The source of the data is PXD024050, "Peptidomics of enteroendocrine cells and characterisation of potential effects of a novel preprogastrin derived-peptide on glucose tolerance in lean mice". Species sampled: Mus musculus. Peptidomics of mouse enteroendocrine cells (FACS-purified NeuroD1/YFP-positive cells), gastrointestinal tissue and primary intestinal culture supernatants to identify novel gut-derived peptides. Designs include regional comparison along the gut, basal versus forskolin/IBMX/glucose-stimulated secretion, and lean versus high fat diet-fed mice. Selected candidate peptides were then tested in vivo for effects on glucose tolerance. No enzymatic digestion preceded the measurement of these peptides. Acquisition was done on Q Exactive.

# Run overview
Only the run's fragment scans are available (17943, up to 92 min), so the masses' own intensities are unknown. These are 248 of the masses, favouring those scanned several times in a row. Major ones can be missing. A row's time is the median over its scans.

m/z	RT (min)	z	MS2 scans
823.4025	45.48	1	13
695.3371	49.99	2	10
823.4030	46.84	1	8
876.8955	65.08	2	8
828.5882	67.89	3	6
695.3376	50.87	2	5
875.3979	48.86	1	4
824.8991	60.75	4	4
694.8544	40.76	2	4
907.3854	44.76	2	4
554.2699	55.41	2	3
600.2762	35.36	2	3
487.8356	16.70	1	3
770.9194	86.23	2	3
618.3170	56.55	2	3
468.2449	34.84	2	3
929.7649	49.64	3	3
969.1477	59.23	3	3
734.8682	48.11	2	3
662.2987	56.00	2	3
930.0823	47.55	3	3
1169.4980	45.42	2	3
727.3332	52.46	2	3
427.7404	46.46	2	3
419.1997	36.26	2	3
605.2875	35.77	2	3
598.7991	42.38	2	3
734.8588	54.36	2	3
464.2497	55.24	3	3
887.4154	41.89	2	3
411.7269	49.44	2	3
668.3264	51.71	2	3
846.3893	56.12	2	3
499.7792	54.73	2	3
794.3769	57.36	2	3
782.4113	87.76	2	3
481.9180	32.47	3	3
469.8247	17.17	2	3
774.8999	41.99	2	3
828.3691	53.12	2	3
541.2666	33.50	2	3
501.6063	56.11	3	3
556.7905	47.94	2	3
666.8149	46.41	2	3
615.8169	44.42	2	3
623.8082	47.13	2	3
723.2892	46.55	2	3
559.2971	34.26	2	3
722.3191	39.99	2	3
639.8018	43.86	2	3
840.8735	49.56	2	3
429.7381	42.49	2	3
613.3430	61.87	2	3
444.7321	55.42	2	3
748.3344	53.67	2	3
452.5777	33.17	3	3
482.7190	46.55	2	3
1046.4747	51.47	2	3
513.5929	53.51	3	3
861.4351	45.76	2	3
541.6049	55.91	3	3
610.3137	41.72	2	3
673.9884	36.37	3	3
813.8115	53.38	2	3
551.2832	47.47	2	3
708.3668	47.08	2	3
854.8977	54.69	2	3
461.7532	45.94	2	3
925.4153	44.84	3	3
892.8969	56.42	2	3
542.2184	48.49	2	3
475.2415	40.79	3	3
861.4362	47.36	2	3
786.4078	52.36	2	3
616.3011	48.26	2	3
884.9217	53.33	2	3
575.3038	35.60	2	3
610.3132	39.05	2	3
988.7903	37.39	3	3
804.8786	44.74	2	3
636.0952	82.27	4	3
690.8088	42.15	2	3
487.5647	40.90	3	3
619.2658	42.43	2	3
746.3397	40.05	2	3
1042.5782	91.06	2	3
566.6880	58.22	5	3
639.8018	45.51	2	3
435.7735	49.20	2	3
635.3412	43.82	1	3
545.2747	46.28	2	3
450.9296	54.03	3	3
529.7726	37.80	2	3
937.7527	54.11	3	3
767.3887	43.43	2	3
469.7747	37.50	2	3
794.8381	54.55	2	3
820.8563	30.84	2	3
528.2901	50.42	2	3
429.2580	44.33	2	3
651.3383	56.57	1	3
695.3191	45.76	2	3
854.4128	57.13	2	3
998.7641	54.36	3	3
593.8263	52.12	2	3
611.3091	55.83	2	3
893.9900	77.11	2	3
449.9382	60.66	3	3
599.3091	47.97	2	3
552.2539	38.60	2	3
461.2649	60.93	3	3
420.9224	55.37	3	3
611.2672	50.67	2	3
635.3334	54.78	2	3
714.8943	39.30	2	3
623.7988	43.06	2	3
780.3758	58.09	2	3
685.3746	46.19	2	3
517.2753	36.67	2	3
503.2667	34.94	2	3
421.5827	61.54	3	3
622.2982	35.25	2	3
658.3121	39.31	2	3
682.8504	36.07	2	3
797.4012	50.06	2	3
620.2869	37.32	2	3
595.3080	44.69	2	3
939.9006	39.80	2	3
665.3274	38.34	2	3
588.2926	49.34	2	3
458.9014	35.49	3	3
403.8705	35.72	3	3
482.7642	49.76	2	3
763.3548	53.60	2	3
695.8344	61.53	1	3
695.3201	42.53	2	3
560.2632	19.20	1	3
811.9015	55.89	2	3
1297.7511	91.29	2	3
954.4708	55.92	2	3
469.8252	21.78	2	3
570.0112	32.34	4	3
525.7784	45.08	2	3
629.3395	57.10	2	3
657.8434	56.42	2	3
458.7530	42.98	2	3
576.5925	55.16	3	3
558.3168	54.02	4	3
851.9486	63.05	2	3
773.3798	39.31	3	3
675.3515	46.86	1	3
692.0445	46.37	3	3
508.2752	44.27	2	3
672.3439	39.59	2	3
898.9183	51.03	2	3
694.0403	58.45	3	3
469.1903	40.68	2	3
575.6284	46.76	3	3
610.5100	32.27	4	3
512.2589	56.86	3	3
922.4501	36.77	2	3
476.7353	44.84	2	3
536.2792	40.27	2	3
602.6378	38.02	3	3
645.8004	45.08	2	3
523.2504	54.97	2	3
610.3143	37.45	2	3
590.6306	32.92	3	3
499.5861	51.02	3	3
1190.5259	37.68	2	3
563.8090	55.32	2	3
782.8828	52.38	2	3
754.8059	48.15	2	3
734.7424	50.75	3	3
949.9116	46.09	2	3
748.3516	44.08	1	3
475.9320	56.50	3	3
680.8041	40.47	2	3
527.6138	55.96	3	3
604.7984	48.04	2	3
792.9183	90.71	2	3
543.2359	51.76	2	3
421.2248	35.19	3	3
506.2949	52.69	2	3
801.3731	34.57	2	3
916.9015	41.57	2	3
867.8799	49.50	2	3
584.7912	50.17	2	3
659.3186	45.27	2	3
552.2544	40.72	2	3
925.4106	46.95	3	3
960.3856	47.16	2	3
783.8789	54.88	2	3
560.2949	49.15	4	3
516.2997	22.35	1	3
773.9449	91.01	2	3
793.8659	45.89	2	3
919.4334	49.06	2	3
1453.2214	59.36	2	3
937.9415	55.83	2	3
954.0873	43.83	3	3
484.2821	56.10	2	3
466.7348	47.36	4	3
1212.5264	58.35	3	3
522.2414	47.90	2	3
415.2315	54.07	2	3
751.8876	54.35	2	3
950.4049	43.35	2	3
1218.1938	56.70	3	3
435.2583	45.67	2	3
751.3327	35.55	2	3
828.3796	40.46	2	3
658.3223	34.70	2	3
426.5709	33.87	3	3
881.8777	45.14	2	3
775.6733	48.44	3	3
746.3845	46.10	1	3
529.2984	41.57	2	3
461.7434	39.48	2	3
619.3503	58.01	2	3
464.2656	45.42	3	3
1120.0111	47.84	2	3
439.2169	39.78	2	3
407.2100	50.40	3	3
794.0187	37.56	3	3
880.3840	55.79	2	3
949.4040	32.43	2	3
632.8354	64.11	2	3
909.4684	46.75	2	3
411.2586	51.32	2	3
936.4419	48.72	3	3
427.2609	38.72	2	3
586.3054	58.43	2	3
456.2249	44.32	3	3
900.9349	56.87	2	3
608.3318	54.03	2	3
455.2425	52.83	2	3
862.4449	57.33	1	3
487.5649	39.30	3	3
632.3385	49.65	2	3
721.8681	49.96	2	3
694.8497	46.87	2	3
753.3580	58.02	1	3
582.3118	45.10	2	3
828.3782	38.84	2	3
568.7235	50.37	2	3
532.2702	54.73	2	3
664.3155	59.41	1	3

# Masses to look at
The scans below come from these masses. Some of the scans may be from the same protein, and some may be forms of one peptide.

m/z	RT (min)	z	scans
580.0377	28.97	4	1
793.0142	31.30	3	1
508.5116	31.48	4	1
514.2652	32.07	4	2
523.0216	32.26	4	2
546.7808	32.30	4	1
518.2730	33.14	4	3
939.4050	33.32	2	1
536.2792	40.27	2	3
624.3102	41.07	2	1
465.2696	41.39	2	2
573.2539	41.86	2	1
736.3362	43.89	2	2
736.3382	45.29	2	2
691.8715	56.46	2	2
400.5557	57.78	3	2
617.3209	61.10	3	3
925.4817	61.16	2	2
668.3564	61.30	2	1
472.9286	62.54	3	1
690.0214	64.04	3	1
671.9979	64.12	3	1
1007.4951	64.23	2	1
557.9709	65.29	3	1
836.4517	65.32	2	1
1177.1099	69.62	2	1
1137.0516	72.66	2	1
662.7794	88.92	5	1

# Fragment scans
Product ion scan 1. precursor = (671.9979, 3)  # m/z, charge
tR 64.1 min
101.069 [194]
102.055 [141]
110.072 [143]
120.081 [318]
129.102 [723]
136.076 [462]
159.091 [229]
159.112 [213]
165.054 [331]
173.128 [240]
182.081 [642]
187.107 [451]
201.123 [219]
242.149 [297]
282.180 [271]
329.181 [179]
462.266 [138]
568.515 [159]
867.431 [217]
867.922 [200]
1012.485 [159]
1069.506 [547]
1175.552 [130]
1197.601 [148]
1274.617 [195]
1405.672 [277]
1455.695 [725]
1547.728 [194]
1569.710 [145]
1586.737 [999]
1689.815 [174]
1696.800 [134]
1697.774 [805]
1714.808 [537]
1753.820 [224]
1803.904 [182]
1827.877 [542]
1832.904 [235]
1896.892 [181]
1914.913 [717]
Fragment annotation: y(1) 182.08, y(9) 1012.49, y(10) 1069.51, y(11) 1197.60, y(14) 1455.70, y(15) 1586.74, y(16) 1714.81, y(17) 1827.88, y(18) 1914.91, b(2) 187.11, b(18) 1832.90, y(15)-NH3 1569.71, y(16)-NH3 1697.77, y(18)-H2O 1896.89, b(3)-H2O 282.18, a(2) 159.11, int SL-CO 173.13, int SL 201.12, int LQ 242.15, int SLQ 329.18, imm. Q 101.07, imm. Y 136.08
Possible peptides: {"VSLQMGSNKGASQRGMTVY": "99%"}
From: Calponin-1 (Cnn1, Q08091)

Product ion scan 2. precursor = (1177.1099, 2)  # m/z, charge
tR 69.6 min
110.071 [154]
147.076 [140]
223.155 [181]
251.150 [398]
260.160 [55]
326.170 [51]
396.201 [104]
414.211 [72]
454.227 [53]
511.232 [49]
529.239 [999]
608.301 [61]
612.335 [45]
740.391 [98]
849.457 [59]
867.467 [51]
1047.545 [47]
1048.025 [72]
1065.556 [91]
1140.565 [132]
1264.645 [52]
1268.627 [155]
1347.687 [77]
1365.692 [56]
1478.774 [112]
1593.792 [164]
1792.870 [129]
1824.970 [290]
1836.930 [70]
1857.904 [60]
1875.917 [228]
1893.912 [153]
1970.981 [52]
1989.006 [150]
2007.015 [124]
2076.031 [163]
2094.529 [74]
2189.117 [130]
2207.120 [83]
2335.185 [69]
Fragment annotation: y(1) 147.08, y(2) 260.16, y(17) 1824.97, b(2) 251.15, b(3) 414.21, b(4) 529.24, b(7) 867.47, b(10) 1140.57, b(11) 1268.63, b(12) 1365.69, b(13) 1478.77, b(14) 1593.79, b(16) 1792.87, b(17) 1893.91, b(18) 2007.02, b(19)^2+ 1047.55, b(20) 2207.12, b(3)-H2O 396.20, b(4)-H2O 511.23, b(7)-H2O 849.46, b(12)-H2O 1347.69, b(17)-H2O 1875.92, b(18)-H2O 1989.01, b(19)-H2O 2076.03, b(20)-H2O 2189.12, a(2) 223.16, int PLD 326.17, int DQPL 454.23, int PKLGTD 612.34, imm. H 110.07
Possible peptides: {"HLYDPKLGTDQPLDQATISLQ": "99%"}
From: Calponin-1 (Cnn1, Q08091)

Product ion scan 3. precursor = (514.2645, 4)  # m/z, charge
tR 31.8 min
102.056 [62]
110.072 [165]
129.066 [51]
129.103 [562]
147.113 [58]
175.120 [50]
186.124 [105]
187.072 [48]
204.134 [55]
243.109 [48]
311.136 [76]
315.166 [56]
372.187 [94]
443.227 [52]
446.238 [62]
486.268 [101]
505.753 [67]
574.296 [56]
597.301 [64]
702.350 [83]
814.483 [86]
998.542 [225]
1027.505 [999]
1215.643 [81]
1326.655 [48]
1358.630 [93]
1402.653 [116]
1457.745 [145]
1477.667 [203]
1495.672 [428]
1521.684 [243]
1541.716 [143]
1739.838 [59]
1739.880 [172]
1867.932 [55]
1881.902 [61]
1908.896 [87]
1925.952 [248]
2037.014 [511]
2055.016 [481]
Fragment annotation: y(1) 147.11, y(2) 204.13, y(4) 446.24, y(5) 574.30, y(7) 702.35, y(12) 1215.64, y(14) 1457.75, y(17) 1739.88, y(19) 1925.95, b(2) 186.12, b(3) 315.17, b(4) 372.19, b(6) 597.30, y(1)-H2O 129.10, imm. E 102.06
Possible peptides: {"KGEGPQNQAKKGEGAQNQGK": "99%"}
From: Ribosome-binding protein 1 (Rrbp1, Q99PL5)

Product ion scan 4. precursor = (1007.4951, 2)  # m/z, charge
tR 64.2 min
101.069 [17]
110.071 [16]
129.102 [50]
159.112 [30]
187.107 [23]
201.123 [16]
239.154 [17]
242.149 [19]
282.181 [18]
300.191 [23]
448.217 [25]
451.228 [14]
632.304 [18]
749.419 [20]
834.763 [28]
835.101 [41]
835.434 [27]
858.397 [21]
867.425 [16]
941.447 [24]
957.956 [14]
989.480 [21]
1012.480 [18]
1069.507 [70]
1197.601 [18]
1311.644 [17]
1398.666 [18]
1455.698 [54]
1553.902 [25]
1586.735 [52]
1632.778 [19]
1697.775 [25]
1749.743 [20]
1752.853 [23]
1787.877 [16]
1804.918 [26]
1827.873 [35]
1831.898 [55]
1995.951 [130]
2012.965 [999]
The same neutral mass as scan 1, in a different charge state and at about the same time. Recurring here: scan 1's b(2), y(9), y(10), y(11), y(14), y(15) and y(17).
Fragment annotation: y(8) 941.45, y(9) 1012.48, y(10) 1069.51, y(11) 1197.60, y(12) 1311.64, y(13) 1398.67, y(14) 1455.70, y(15) 1586.74, y(17) 1827.87, y(18)^2+ 957.96, b(2) 187.11, b(3) 300.19, b(16) 1632.78, b(17)^2+ 867.43, y(16)-NH3 1697.78, b(3)-H2O 282.18, a(2) 159.11, imm. Q 101.07
Possible peptides: {"VSLQMGSNKGASQRGMTVY": "99%"}
From: Calponin-1 (Cnn1, Q08091)

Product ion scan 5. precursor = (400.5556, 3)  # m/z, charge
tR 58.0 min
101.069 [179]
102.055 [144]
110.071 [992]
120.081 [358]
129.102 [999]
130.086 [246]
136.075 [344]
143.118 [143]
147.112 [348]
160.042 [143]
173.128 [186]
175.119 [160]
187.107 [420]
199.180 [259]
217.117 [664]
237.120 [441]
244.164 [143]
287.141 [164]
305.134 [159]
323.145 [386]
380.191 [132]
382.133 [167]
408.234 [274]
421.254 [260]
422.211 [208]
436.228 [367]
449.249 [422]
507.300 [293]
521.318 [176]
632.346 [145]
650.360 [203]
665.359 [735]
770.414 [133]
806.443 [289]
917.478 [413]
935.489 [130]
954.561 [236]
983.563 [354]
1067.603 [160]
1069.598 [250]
Fragment annotation: y(2) 217.12, y(6) 665.36, b(4) 436.23, b(6) 632.35, y(1)-H2O 102.06, y(4)-H2O 449.25, a(2) 143.12, a(4) 408.23, int GQH 323.15, imm. Q 101.07, imm. H 110.07
Possible peptides: {"LGQHVPTLHPT": "80%"}
From: Small COPII coat GTPase SAR1B (Sar1b, Q9CQC9) (or a close relative), if the peptide is right

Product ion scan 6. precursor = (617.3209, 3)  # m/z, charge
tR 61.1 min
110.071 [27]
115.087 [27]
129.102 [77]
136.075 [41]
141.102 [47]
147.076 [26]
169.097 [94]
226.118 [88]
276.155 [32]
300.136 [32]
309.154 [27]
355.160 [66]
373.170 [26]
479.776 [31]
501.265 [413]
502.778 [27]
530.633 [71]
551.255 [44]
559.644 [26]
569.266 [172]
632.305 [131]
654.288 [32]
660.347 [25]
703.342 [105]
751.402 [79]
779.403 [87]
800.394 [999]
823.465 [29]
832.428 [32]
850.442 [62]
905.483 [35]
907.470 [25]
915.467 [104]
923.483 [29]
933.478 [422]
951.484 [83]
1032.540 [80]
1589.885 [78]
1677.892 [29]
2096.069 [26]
Fragment annotation: y(2) 276.16, y(4) 501.27, y(5) 632.31, y(6) 703.34, y(7) 800.39, b(6) 569.27, b(8) 779.40, b(9) 850.44, b(10) 951.48, y(1)-H2O 129.10, b(6)-H2O 551.26, b(9)-H2O 832.43, b(10)-H2O 933.48, b(11)-H2O 1032.54, a(2) 147.08, a(8) 751.40, int PA-CO 141.10, int PA 169.10, int PQ 226.12, int PAM 300.14, int PQE 355.16, int PAMPQE 654.29, imm. H 110.07
Possible peptides: {"SSVGHTPIATVPAMPQEK": "99%"}
From: Ribosome-binding protein 1 (Rrbp1, Q99PL5)

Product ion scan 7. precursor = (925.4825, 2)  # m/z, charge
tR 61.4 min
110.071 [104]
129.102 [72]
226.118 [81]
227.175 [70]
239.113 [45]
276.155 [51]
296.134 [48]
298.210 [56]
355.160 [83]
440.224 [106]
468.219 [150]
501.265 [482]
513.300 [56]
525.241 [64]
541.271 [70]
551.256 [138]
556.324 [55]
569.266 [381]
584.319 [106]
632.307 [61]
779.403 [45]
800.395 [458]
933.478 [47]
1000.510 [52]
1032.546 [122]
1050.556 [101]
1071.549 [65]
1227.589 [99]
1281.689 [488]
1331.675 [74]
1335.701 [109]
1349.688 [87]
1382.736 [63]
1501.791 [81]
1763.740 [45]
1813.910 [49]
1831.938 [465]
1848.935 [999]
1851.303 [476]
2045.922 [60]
Same neutral mass as scan 6, in a different charge state and at about the same time. Recurring here: scan 6's b(6), b(8), y(2), y(4), y(5) and y(7).
Fragment annotation: y(2) 276.16, y(4) 501.27, y(5) 632.31, y(7) 800.40, y(9) 1000.51, y(10) 1071.55, y(12) 1281.69, y(13) 1382.74, b(5) 468.22, b(6) 569.27, b(8) 779.40, b(11) 1050.56, b(14) 1349.69, y(1)-H2O 129.10, y(14)-H2O 1501.79, b(6)-H2O 551.26, b(10)-H2O 933.48, b(11)-H2O 1032.55, b(14)-H2O 1331.68, a(5) 440.22, a(6) 541.27, int PQ 226.12, int HT 239.11, int GHT 296.13, int PQE 355.16, imm. H 110.07
Possible peptides: {"SSVGHTPIATVPAMPQEK": "90%"}
From: Ribosome-binding protein 1 (Rrbp1, Q99PL5)

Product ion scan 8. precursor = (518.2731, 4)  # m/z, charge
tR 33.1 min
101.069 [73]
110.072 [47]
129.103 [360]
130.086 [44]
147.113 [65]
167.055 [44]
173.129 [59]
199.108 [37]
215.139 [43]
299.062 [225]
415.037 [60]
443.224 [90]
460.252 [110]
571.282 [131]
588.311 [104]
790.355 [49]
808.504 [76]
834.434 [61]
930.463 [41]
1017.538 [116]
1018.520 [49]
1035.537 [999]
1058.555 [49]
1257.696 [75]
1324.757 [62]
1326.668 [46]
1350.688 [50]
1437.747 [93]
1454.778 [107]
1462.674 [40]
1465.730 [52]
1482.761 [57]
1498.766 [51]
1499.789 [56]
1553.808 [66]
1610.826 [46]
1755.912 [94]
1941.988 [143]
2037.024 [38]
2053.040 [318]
Fragment annotation: y(1) 147.11, y(4) 460.25, y(5) 588.31, y(9) 930.46, y(10) 1058.56, y(12) 1257.70, y(14) 1499.79, y(17) 1755.91, y(19) 1941.99, b(5) 443.22, b(6) 571.28, b(13) 1326.67, b(15) 1482.76, b(16) 1610.83, y(1)-H2O 129.10, y(1)-NH3 130.09, b(15)-NH3 1465.73, a(15) 1454.78, precursor^2+ 1035.54
Possible peptides: {"KGEGAQNQAKKGEGVQNQAK": "99%"}
From: Ribosome-binding protein 1 (Rrbp1, Q99PL5)

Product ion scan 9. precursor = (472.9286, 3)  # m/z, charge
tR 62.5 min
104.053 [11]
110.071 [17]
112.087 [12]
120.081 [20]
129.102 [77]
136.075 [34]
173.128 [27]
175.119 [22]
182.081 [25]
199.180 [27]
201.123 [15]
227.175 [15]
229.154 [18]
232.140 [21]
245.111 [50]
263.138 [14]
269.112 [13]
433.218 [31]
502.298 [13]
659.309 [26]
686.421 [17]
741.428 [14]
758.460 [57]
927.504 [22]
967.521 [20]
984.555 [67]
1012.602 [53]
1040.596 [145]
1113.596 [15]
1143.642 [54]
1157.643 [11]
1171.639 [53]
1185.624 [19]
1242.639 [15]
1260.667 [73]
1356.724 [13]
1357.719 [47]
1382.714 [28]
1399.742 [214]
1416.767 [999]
Fragment annotation: y(1) 175.12, y(2) 232.14, y(6) 758.46, y(8) 984.56, y(9) 1113.60, y(10) 1260.67, b(3) 433.22, b(5) 659.31, b(9) 1185.62, y(6)-NH3 741.43, y(8)-NH3 967.52, a(9) 1157.64, precursor 1416.77, imm. R-NH3 112.09, imm. F 120.08
Possible peptides: {"RFEPEKLREGR": "99%"}
From: Calponin-1 (Cnn1, Q08091)

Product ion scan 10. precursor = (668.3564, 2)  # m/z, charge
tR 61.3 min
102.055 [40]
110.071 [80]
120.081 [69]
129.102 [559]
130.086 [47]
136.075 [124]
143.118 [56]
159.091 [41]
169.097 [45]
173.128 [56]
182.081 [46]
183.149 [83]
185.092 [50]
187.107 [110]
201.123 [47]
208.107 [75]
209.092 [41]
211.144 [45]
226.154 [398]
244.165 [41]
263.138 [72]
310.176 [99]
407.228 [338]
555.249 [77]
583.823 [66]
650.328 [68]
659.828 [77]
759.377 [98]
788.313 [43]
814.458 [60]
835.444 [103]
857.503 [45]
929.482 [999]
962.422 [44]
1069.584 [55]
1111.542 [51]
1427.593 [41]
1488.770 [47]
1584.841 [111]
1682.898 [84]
Fragment annotation: y(1) 182.08, y(2) 310.18, y(3) 407.23, b(7) 814.46, b(8) 929.48, a(2) 143.12, int PRQVYD 759.38, imm. Y 136.08
Possible peptides: {"GLPRQVYDPKY": "90%"}
From: Calponin-1 (Cnn1, Q08091)

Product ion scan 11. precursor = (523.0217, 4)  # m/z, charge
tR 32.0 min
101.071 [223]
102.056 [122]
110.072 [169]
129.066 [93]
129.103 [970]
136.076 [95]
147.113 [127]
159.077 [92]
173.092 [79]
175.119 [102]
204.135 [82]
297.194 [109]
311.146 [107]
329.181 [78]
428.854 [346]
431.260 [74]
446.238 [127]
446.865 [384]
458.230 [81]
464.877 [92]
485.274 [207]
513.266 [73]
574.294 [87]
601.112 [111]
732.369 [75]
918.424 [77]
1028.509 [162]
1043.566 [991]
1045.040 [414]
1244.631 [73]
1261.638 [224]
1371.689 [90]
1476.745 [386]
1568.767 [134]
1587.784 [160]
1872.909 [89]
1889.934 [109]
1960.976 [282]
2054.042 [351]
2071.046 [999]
Fragment annotation: y(1) 147.11, y(2) 204.14, y(4) 446.24, y(5) 574.29, y(7) 732.37, y(9) 918.42, y(12) 1261.64, y(14) 1476.75, y(18) 1889.93, y(19) 1960.98, b(3) 329.18, b(5) 485.27, b(9)^2+ 458.23, b(10) 1043.57, y(1)-H2O 129.10, y(10)-H2O 1028.51, y(12)-NH3 1244.63, y(13)-H2O 1371.69, y(15)-NH3 1587.78, y(18)-NH3 1872.91, b(10)-H2O^2+ 513.27, precursor^2+ 1045.04, int GT 159.08, imm. Q 101.07, imm. E 102.06
Possible peptides: {"KAEGVQSQSKKGEGTQNQGK": "99%"}
From: Ribosome-binding protein 1 (Rrbp1, Q99PL5)

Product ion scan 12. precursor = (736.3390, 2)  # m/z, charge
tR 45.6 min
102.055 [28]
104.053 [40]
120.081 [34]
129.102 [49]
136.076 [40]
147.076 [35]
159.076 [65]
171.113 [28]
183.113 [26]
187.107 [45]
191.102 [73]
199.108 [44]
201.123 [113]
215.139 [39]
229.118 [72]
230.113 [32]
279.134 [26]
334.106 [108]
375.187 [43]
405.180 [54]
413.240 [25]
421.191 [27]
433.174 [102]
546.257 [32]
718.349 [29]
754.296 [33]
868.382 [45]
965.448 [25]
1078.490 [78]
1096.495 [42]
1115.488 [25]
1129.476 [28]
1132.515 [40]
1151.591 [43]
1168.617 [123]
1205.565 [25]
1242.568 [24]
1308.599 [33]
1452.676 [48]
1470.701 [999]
Fragment annotation: y(2) 191.10, b(9) 965.45, b(11)-H2O 1132.52, imm. M 104.05, imm. F 120.08
Possible peptides: {"MGTNKFASQQGMTA": "60%"}
From: Calponin-1 (Cnn1, Q08091), if the peptide is right

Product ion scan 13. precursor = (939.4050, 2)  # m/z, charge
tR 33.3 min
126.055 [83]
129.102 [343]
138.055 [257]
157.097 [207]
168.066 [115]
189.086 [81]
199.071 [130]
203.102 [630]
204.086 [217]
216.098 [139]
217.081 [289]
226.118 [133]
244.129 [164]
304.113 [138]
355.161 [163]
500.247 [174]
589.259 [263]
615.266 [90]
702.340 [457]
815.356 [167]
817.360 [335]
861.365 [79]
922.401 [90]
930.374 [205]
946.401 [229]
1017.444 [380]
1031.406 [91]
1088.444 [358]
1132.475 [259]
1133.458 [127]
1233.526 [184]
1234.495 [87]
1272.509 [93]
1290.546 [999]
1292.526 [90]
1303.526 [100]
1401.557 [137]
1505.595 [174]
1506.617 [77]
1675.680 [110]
Fragment annotation: y(2) 203.10, y(5) 589.26, y(6) 702.34, y(7) 817.36, y(8) 946.40, y(9) 1017.44, y(10) 1132.48, y(11) 1233.53, y(12) 1290.55, b(2) 157.10, b(3) 244.13, b(9) 861.37, b(16) 1675.68, y(13)-NH3 1401.56, b(3)-H2O 226.12, b(4)-H2O 355.16, b(13)-NH3 1272.51, a(2) 129.10, int SE-CO 189.09, int SE-H2O 199.07, int SQ 216.10, int SE 217.08, int SES 304.11, int DLRD 500.25
Possible peptides: {"GVSESQGTDAEDLRDDPS": "99%"}
From: Transport and Golgi organization protein 1 homolog (Mia3, Q8BI84)

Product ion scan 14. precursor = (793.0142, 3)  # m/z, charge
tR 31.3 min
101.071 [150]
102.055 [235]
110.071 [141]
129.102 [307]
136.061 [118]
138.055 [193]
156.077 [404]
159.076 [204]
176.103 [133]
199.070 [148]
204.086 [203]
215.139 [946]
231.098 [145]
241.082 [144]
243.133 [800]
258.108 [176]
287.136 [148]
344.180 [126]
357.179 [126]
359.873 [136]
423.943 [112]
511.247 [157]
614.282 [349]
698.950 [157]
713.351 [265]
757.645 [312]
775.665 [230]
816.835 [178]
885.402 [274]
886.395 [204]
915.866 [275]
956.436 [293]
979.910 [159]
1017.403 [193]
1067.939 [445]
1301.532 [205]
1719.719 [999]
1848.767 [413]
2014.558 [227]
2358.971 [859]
Fragment annotation: y(1) 156.08, y(6) 614.28, y(7) 713.35, y(7)^2+ 357.18, y(9) 885.40, y(10) 956.44, y(13) 1301.53, y(16)^2+ 816.84, y(17) 1719.72, y(18) 1848.77, y(20)^2+ 1017.40, y(21)^2+ 1067.94, b(2) 243.13, b(3) 344.18, y(18)-H2O^2+ 915.87, y(19)-H2O^2+ 979.91, b(5)-H2O 511.25, a(2) 215.14, int TG 159.08, int ET 231.10, int QE 258.11, imm. Q 101.07, imm. E 102.06, imm. H 110.07
Possible peptides: {"LETGQESETTSEEAGDVGKESGH": "90%"}
From: Transport and Golgi organization protein 1 homolog (Mia3, Q8BI84)

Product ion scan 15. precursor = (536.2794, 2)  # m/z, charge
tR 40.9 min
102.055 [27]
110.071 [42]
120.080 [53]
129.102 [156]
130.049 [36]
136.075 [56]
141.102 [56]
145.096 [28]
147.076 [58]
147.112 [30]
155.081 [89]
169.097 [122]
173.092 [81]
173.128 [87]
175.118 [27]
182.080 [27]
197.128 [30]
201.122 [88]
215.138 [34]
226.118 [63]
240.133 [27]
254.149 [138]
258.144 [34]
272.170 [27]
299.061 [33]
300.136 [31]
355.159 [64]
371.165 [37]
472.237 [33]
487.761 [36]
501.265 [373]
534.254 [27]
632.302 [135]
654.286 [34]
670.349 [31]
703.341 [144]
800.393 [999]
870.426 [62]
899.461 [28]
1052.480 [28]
Compared with scan 6, this peptide measures about 778.40 Da lighter. Recurring here: that scan's y(4), y(5), y(6) and y(7). Moved by the same mass: scan 6's b(10) to 173.09 (b(2) here).
Fragment annotation: y(1) 147.11, y(4) 501.27, y(5) 632.30, y(6) 703.34, y(7) 800.39, y(8) 899.46, b(2) 173.09, y(1)-H2O 129.10, y(2)-H2O 258.14, b(2)-H2O 155.08, b(3)-H2O 254.15, a(2) 145.10, int PA-CO 141.10, int PA 169.10, int TV-CO 173.13, int VP 197.13, int TV 201.12, int PQ 226.12, int PAM 300.14, int PQE 355.16, int PAMPQE 654.29, imm. E 102.06
Possible peptides: {"ATVPAMPQEK": "99%"}
From: Ribosome-binding protein 1 (Rrbp1, Q99PL5)

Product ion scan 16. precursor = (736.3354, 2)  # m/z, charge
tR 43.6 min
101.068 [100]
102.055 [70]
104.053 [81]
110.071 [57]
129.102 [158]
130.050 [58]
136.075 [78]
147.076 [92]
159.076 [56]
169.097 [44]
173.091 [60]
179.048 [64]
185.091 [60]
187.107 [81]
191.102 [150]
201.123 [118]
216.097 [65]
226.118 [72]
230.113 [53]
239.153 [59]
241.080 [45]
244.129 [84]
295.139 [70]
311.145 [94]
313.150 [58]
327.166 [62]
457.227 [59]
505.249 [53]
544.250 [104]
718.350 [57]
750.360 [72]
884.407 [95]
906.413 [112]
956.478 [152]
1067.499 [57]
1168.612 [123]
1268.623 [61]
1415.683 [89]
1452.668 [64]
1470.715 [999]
Fragment annotation: y(2) 191.10, b(7) 750.36, y(2)-H2O 173.09, imm. M 104.05
Possible peptides: {"MGTNKFASQQGMTA": "60%"}
From: Calponin-1 (Cnn1, Q08091), if the peptide is right

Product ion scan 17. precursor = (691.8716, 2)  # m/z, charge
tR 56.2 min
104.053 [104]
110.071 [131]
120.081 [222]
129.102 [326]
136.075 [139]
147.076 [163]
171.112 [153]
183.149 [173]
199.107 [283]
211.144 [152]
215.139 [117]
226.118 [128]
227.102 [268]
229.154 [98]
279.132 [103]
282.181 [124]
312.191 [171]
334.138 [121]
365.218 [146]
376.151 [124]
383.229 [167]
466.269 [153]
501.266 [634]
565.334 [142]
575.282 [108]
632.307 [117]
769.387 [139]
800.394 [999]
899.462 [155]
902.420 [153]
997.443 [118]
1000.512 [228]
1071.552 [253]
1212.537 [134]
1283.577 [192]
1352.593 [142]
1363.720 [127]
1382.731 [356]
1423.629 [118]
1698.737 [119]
Against scan 15, the neutral mass is about 311.18 Da heavier. The peaks in common include scan 15's y(4), y(5), y(7) and y(8).
Fragment annotation: y(4) 501.27, y(5) 632.31, y(7) 800.39, y(8) 899.46, y(9) 1000.51, y(10) 1071.55, b(2) 199.11, b(3) 312.19, b(4) 383.23, y(1)-H2O 129.10, b(4)-H2O 365.22, b(5)-H2O 466.27, b(6)-H2O 565.33, a(2) 171.11, precursor 1382.73, int PI-CO 183.15, int PI 211.14, int PQ 226.12, int PIA 282.18, imm. M 104.05
Possible peptides: {"TPIATVPAMPQEK": "99%"}
From: Ribosome-binding protein 1 (Rrbp1, Q99PL5)

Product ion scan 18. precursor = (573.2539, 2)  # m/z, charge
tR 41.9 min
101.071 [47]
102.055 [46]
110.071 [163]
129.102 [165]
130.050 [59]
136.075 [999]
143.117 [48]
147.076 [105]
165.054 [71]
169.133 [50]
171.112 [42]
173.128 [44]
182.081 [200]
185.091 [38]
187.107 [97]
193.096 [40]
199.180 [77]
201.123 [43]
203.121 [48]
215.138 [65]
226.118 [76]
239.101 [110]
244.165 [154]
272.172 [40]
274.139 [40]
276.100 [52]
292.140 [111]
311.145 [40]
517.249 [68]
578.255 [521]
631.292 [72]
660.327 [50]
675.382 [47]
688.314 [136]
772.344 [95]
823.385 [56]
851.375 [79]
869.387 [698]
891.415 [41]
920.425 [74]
Fragment annotation: y(1) 182.08, y(2) 239.10, y(7) 578.26, y(10) 869.39, int PGA 226.12, int PGH 292.14, int PGHPGA 517.25, imm. H 110.07, imm. Y 136.08
Possible peptides: {"[+42.0106]-AYPGHPGAGGGY": "90%"}
From: Sorcin (Sri, Q6P069)

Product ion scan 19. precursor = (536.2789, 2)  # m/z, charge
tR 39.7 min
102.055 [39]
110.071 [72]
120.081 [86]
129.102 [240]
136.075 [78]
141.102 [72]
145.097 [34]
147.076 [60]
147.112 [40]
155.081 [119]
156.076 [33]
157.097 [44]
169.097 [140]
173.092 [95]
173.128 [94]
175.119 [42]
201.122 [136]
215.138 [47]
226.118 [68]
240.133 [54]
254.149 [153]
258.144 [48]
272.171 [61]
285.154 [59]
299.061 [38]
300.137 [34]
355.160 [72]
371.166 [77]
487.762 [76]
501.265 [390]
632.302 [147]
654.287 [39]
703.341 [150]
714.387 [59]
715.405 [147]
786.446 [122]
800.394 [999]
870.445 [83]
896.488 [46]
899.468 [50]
Same precursor as scan 15. Shared peaks include that scan's b(2), y(1), y(4), y(5), y(6), y(7) and y(8).
Fragment annotation: y(1) 147.11, y(4) 501.27, y(5) 632.30, y(6) 703.34, y(7) 800.39, y(8) 899.47, b(2) 173.09, y(1)-H2O 129.10, y(2)-H2O 258.14, b(2)-H2O 155.08, b(3)-H2O 254.15, a(2) 145.10, int PA-CO 141.10, int PA 169.10, int TV-CO 173.13, int TV 201.12, int PQ 226.12, int PAM 300.14, int PQE 355.16, int PAMPQE 654.29, imm. E 102.06
Possible peptides: {"ATVPAMPQEK": "99%"}
From: Ribosome-binding protein 1 (Rrbp1, Q99PL5)

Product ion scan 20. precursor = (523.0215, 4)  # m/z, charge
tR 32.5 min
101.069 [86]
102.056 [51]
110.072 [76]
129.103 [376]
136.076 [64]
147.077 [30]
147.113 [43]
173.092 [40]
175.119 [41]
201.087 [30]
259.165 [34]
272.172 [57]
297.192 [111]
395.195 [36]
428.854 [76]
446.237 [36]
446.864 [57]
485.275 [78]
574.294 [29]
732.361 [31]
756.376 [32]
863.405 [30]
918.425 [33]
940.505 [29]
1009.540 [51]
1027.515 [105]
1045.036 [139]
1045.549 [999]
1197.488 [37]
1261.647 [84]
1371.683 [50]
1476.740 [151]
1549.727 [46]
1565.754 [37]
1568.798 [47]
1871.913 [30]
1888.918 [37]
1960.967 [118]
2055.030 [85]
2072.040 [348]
Same precursor as scan 11. Recurring here: scan 11's y(1), y(4), y(5), y(7), y(9), y(12), y(14) and y(19).
Fragment annotation: y(1) 147.11, y(4) 446.24, y(5) 574.29, y(7) 732.36, y(9) 918.43, y(12) 1261.65, y(14) 1476.74, y(19) 1960.97, b(5) 485.28, y(1)-H2O 129.10, y(13)-H2O 1371.68, y(18)-H2O 1871.91, precursor^2+ 1045.04, imm. E 102.06
Possible peptides: {"KAEGVQSQSKKGEGTQNQGK": "90%"}
From: Ribosome-binding protein 1 (Rrbp1, Q99PL5)

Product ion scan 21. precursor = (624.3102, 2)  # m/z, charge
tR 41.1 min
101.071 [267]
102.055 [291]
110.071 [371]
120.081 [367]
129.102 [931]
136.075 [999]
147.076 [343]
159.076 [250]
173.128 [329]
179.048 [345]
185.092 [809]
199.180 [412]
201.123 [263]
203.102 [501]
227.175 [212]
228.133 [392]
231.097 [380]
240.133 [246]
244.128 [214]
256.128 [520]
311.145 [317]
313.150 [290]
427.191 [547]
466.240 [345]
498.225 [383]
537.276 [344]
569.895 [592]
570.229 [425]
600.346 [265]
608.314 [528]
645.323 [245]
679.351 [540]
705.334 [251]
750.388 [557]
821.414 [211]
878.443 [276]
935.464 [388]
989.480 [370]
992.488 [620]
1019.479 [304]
Fragment annotation: y(4) 466.24, y(5) 537.28, y(6) 608.31, y(7) 679.35, y(8) 750.39, y(10) 878.44, y(11) 935.46, y(12) 992.49, b(2) 185.09, b(3) 256.13, b(4) 313.15, b(6) 427.19, b(7) 498.23, a(3) 228.13, imm. Y 136.08
Possible peptides: {"[+42.0106]-AAAGGGAAAAAGRAY": "99%"}
From: Ras-related protein Rab-21 (Rab21, P35282)

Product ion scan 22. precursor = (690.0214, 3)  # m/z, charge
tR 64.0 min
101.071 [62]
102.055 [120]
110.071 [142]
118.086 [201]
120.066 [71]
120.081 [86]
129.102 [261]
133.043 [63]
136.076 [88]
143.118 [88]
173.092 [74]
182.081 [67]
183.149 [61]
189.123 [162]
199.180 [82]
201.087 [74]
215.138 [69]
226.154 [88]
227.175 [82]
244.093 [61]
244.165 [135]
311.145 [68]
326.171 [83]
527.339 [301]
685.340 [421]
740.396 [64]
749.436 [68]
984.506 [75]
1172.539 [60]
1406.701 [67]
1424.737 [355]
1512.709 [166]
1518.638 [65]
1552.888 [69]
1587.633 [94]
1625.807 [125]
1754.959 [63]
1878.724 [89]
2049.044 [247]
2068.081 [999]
Fragment annotation: y(1) 120.07, b(5) 685.34, b(12) 1424.74, y(1)-H2O 102.06, y(2)-H2O 173.09, b(12)-H2O 1406.70, int PLD 326.17, imm. Q 101.07, imm. H 110.07, imm. Y 136.08
Possible peptides: {"RHLYDPKLGTDQPLDQAT": "60%"}
From: Calponin-1 (Cnn1, Q08091), if the peptide is right

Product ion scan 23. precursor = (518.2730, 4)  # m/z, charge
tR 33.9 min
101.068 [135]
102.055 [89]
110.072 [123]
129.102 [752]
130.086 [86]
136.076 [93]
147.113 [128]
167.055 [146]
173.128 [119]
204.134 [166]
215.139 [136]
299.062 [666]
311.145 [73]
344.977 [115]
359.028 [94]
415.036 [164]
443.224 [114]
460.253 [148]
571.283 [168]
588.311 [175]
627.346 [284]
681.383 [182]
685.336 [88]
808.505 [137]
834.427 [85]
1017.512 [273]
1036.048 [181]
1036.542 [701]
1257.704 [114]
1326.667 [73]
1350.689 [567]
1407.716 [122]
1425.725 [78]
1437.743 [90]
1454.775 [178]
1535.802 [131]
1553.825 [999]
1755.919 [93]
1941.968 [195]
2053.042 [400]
Same precursor as scan 8. Shared peaks include scan 8's b(6), b(13), y(1), y(4), y(5), y(12), y(17) and y(19).
Fragment annotation: y(1) 147.11, y(4) 460.25, y(5) 588.31, y(12) 1257.70, y(17) 1755.92, y(19) 1941.97, b(5) 443.22, b(6) 571.28, b(7) 685.34, b(13) 1326.67, y(1)-H2O 129.10, y(1)-NH3 130.09, imm. E 102.06
Possible peptides: {"KGEGAQNQAKKGEGVQNQAK": "99%"}
From: Ribosome-binding protein 1 (Rrbp1, Q99PL5)

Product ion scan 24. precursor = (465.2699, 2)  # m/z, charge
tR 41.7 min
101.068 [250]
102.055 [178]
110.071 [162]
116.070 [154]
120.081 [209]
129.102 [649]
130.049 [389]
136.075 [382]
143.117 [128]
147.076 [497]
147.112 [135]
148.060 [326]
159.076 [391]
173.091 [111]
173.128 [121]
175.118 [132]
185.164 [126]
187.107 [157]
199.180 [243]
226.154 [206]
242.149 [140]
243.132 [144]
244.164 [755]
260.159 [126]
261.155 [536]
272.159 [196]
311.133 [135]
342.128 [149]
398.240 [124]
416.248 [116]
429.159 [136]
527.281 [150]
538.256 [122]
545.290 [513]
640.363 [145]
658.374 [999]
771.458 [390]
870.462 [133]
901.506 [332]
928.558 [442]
Fragment annotation: y(1) 147.11, y(2) 244.16, y(4) 416.25, y(5) 545.29, y(6) 658.37, y(7) 771.46, b(2) 159.08, b(3) 272.16, y(1)-H2O 129.10, y(2)-H2O 226.15, y(4)-H2O 398.24, y(5)-H2O 527.28, y(6)-H2O 640.36, imm. E 102.06
Possible peptides: {"SAILEATPK": "99%"}
From: Ribosome-binding protein 1 (Rrbp1, Q99PL5)

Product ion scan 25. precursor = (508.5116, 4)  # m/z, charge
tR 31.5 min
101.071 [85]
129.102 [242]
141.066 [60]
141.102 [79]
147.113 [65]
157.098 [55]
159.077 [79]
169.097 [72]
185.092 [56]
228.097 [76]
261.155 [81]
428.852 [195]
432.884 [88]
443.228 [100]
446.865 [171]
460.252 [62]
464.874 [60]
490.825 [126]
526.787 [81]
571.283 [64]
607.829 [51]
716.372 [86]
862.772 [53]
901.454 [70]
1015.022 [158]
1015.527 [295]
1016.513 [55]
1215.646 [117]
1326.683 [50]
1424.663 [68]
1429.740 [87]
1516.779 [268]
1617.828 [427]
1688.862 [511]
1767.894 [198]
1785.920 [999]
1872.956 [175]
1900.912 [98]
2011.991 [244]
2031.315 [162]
Fragment annotation: y(1) 147.11, y(4) 460.25, y(7) 716.37, y(9) 901.45, y(12)^2+ 607.83, y(14) 1429.74, y(15) 1516.78, y(16) 1617.83, y(17) 1688.86, y(18) 1785.92, y(19) 1872.96, b(2) 159.08, y(1)-H2O 129.10, y(4)-NH3 443.23, y(5)-NH3 571.28, y(18)-H2O 1767.89, b(2)-H2O 141.07, b(3)-H2O 228.10, int PA-CO 141.10, int SP-CO 157.10, int PA 169.10, int SP 185.09, imm. Q 101.07
Possible peptides: {"ASSPATSSQGKKGQGAQNQAK": "99%"}
From: Ribosome-binding protein 1 (Rrbp1, Q99PL5)

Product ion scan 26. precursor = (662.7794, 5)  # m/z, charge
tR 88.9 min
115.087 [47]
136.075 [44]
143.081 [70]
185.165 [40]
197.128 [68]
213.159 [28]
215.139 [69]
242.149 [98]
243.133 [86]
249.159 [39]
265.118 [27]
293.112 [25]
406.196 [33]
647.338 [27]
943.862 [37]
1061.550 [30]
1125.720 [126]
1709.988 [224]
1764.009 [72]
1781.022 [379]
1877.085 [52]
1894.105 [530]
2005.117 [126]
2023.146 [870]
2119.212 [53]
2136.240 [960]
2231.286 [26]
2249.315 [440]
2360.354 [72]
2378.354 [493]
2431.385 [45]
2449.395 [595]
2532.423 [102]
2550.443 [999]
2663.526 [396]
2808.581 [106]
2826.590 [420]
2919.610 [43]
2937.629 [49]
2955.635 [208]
Fragment annotation: -
Possible peptides: none found

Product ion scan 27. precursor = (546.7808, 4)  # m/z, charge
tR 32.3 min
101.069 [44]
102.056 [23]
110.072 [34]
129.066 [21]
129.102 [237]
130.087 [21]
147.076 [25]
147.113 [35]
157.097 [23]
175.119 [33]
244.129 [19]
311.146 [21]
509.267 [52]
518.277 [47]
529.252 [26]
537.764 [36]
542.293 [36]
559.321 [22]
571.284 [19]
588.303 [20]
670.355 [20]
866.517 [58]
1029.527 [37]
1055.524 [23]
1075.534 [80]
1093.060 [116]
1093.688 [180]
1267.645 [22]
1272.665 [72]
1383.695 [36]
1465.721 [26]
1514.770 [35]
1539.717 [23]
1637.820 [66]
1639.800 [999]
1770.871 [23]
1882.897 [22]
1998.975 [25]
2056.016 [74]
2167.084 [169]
Fragment annotation: y(1) 147.11, y(5) 588.30, y(12) 1272.67, y(14) 1514.77, y(17) 1770.87, y(19) 1998.98, y(20) 2056.02, b(6) 542.29, b(7) 670.36, y(1)-H2O 129.10, y(1)-NH3 130.09, y(5)-NH3 571.28, y(13)-NH3 1383.70, y(18)-NH3 1882.90, b(15)-NH3 1465.72, imm. E 102.06
Possible peptides: {"KGVEGAQNQGKKGEANQNQAK": "90%"}
From: Ribosome-binding protein 1 (Rrbp1, Q99PL5)

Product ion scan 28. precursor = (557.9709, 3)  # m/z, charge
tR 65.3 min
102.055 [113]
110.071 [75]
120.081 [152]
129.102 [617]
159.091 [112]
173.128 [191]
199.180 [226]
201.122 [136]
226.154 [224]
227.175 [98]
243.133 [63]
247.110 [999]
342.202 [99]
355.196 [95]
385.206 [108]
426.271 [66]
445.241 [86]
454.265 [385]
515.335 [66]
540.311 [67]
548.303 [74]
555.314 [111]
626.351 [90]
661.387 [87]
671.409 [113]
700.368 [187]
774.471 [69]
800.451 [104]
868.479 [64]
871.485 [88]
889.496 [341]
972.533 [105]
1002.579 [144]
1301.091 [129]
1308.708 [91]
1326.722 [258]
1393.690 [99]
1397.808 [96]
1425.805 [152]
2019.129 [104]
Fragment annotation: y(2) 247.11, y(6) 700.37, b(5) 445.24, b(7) 671.41, b(8) 800.45, b(9) 871.49, b(10) 972.53, b(13) 1326.72, b(6)-H2O 540.31, b(13)-H2O 1308.71, int PKE 355.20, int PKEV 454.27, imm. E 102.06
Possible peptides: {"ASKSAILEATPKEVPM": "90%"}
From: Ribosome-binding protein 1 (Rrbp1, Q99PL5)

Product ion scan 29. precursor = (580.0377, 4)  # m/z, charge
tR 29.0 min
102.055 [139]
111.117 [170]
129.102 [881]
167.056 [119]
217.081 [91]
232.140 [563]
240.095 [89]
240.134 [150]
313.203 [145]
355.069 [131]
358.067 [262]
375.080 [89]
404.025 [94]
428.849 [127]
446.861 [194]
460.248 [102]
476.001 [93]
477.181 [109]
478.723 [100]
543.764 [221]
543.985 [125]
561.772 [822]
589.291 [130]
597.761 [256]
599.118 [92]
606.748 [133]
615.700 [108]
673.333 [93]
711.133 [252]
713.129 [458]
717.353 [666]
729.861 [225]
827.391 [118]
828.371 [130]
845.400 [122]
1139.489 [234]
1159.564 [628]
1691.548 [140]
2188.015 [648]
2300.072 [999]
Fragment annotation: y(2) 232.14, y(4) 460.25, y(5) 589.29, y(7) 717.35, y(8) 845.40, y(13)^2+ 729.86, y(8)-H2O 827.39, y(8)-NH3 828.37, b(9)-NH3^2+ 478.72, imm. E 102.06
Possible peptides: {"KSEADAEKNLEEKQGAEIDGR": "90%"}
From: Nucleolin (Ncl, P09405)

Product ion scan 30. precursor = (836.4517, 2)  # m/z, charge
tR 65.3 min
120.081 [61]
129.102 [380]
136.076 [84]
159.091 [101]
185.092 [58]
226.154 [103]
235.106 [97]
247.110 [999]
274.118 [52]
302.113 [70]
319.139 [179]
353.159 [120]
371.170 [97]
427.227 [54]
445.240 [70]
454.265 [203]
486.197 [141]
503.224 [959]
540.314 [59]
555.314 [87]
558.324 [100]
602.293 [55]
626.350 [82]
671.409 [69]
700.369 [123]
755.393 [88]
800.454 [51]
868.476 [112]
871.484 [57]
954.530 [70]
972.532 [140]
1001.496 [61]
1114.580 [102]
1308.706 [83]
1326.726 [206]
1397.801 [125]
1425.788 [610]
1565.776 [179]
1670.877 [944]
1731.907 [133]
The same neutral mass as scan 28, in a different charge state and at about the same time. Shared peaks include scan 28's b(5), b(7), b(8), b(9), b(10), b(13), y(2) and y(6).
Fragment annotation: y(2) 247.11, y(6) 700.37, y(9) 1001.50, y(10) 1114.58, b(5) 445.24, b(6) 558.32, b(7) 671.41, b(8) 800.45, b(9) 871.48, b(10) 972.53, b(13) 1326.73, b(14) 1425.79, b(5)-H2O 427.23, b(6)-H2O 540.31, b(10)-H2O 954.53, b(13)-H2O 1308.71, a(14) 1397.80, int PKEV 454.27
Possible peptides: {"ASKSAILEATPKEVPM": "99%"}
From: Ribosome-binding protein 1 (Rrbp1, Q99PL5)

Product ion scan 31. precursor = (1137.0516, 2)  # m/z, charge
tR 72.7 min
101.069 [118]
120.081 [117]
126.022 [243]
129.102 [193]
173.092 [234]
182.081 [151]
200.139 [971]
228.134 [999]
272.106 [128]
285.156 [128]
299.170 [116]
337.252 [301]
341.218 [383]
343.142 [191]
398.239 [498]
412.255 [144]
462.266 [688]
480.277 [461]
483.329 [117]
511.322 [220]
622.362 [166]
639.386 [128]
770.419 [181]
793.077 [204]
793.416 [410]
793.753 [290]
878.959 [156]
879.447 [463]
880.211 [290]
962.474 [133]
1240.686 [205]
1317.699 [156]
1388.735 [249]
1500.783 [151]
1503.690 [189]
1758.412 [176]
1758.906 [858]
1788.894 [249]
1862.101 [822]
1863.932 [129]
Fragment annotation: y(1) 182.08, y(14) 1503.69, b(2) 228.13, b(3) 341.22, b(4) 398.24, b(5) 511.32, b(6) 639.39, b(7) 770.42, b(12) 1317.70, b(13) 1388.74, b(17) 1788.89, b(6)-NH3 622.36, b(15)-H2O^2+ 793.42, a(2) 200.14, a(5) 483.33, int TA 173.09, int GLQ 299.17, int IGLQ 412.26, imm. F 120.08
Possible peptides: {"NIIGLQMGTNKFASQQGMTAY": "99%"}
From: Calponin-1 (Cnn1, Q08091)

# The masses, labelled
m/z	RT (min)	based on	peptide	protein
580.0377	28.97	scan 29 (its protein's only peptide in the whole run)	KSEADAEKNLEEKQGAEIDGR	Ncl (rests on one peptide)
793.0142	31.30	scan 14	LETGQESETTSEEAGDVGKESGH	Mia3
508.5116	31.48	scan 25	ASSPATSSQGKKGQGAQNQAK	Rrbp1
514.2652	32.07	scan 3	KGEGPQNQAKKGEGAQNQGK	Rrbp1
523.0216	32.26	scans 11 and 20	KAEGVQSQSKKGEGTQNQGK	Rrbp1
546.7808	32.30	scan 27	KGVEGAQNQGKKGEANQNQAK	Rrbp1
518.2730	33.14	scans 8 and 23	KGEGAQNQAKKGEGVQNQAK	Rrbp1
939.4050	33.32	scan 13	GVSESQGTDAEDLRDDPS	Mia3
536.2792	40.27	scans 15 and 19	ATVPAMPQEK	Rrbp1
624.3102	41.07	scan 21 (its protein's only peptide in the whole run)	[+42.0106]-AAAGGGAAAAAGRAY	Rab21 (rests on one peptide)
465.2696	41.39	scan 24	SAILEATPK	Rrbp1
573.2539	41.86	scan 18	[+42.0106]-AYPGHPGAGGGY	Sri
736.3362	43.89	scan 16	MGTNKFASQQGMTA (uncertain)	Cnn1, if the peptide is right
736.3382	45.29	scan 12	MGTNKFASQQGMTA (uncertain)	Cnn1, if the peptide is right
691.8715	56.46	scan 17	TPIATVPAMPQEK	Rrbp1
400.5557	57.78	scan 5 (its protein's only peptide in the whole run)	LGQHVPTLHPT (uncertain)	Sar1b (or a close relative), if the peptide is right (rests on one peptide)
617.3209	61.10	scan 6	SSVGHTPIATVPAMPQEK	Rrbp1
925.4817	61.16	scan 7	SSVGHTPIATVPAMPQEK	Rrbp1
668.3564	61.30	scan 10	GLPRQVYDPKY	Cnn1
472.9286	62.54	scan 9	RFEPEKLREGR	Cnn1
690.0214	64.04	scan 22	RHLYDPKLGTDQPLDQAT (uncertain)	Cnn1, if the peptide is right
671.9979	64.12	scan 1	VSLQMGSNKGASQRGMTVY	Cnn1
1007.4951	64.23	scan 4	VSLQMGSNKGASQRGMTVY	Cnn1
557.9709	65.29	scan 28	ASKSAILEATPKEVPM	Rrbp1
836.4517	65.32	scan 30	ASKSAILEATPKEVPM	Rrbp1
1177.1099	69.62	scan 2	HLYDPKLGTDQPLDQATISLQ	Cnn1
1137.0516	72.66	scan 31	NIIGLQMGTNKFASQQGMTAY	Cnn1
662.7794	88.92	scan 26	unassigned	-

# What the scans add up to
- Scans 1, 2, 4, 9, 10 and 31: 5 peptides of Calponin-1 (Cnn1, Q08091). These scans cover residues 151-182, 187-207 and 243-272 of its 297 residues. Scans 12, 16 and 22 may belong here too.
- Scans 3, 6, 7, 8, 11, 15, 17, 19, 20, 23, 24, 25, 27, 28 and 30: 10 peptides of Ribosome-binding protein 1 (Rrbp1, Q99PL5). These scans cover residues 114-131, 164-179, 189-209, 360-400, 662-681 and 702-721 of its 1605 residues.
- Scans 13 and 14: 2 peptides of Transport and Golgi organization protein 1 homolog (Mia3, Q8BI84). These scans cover residues 762-784 and 867-884 of its 1930 residues.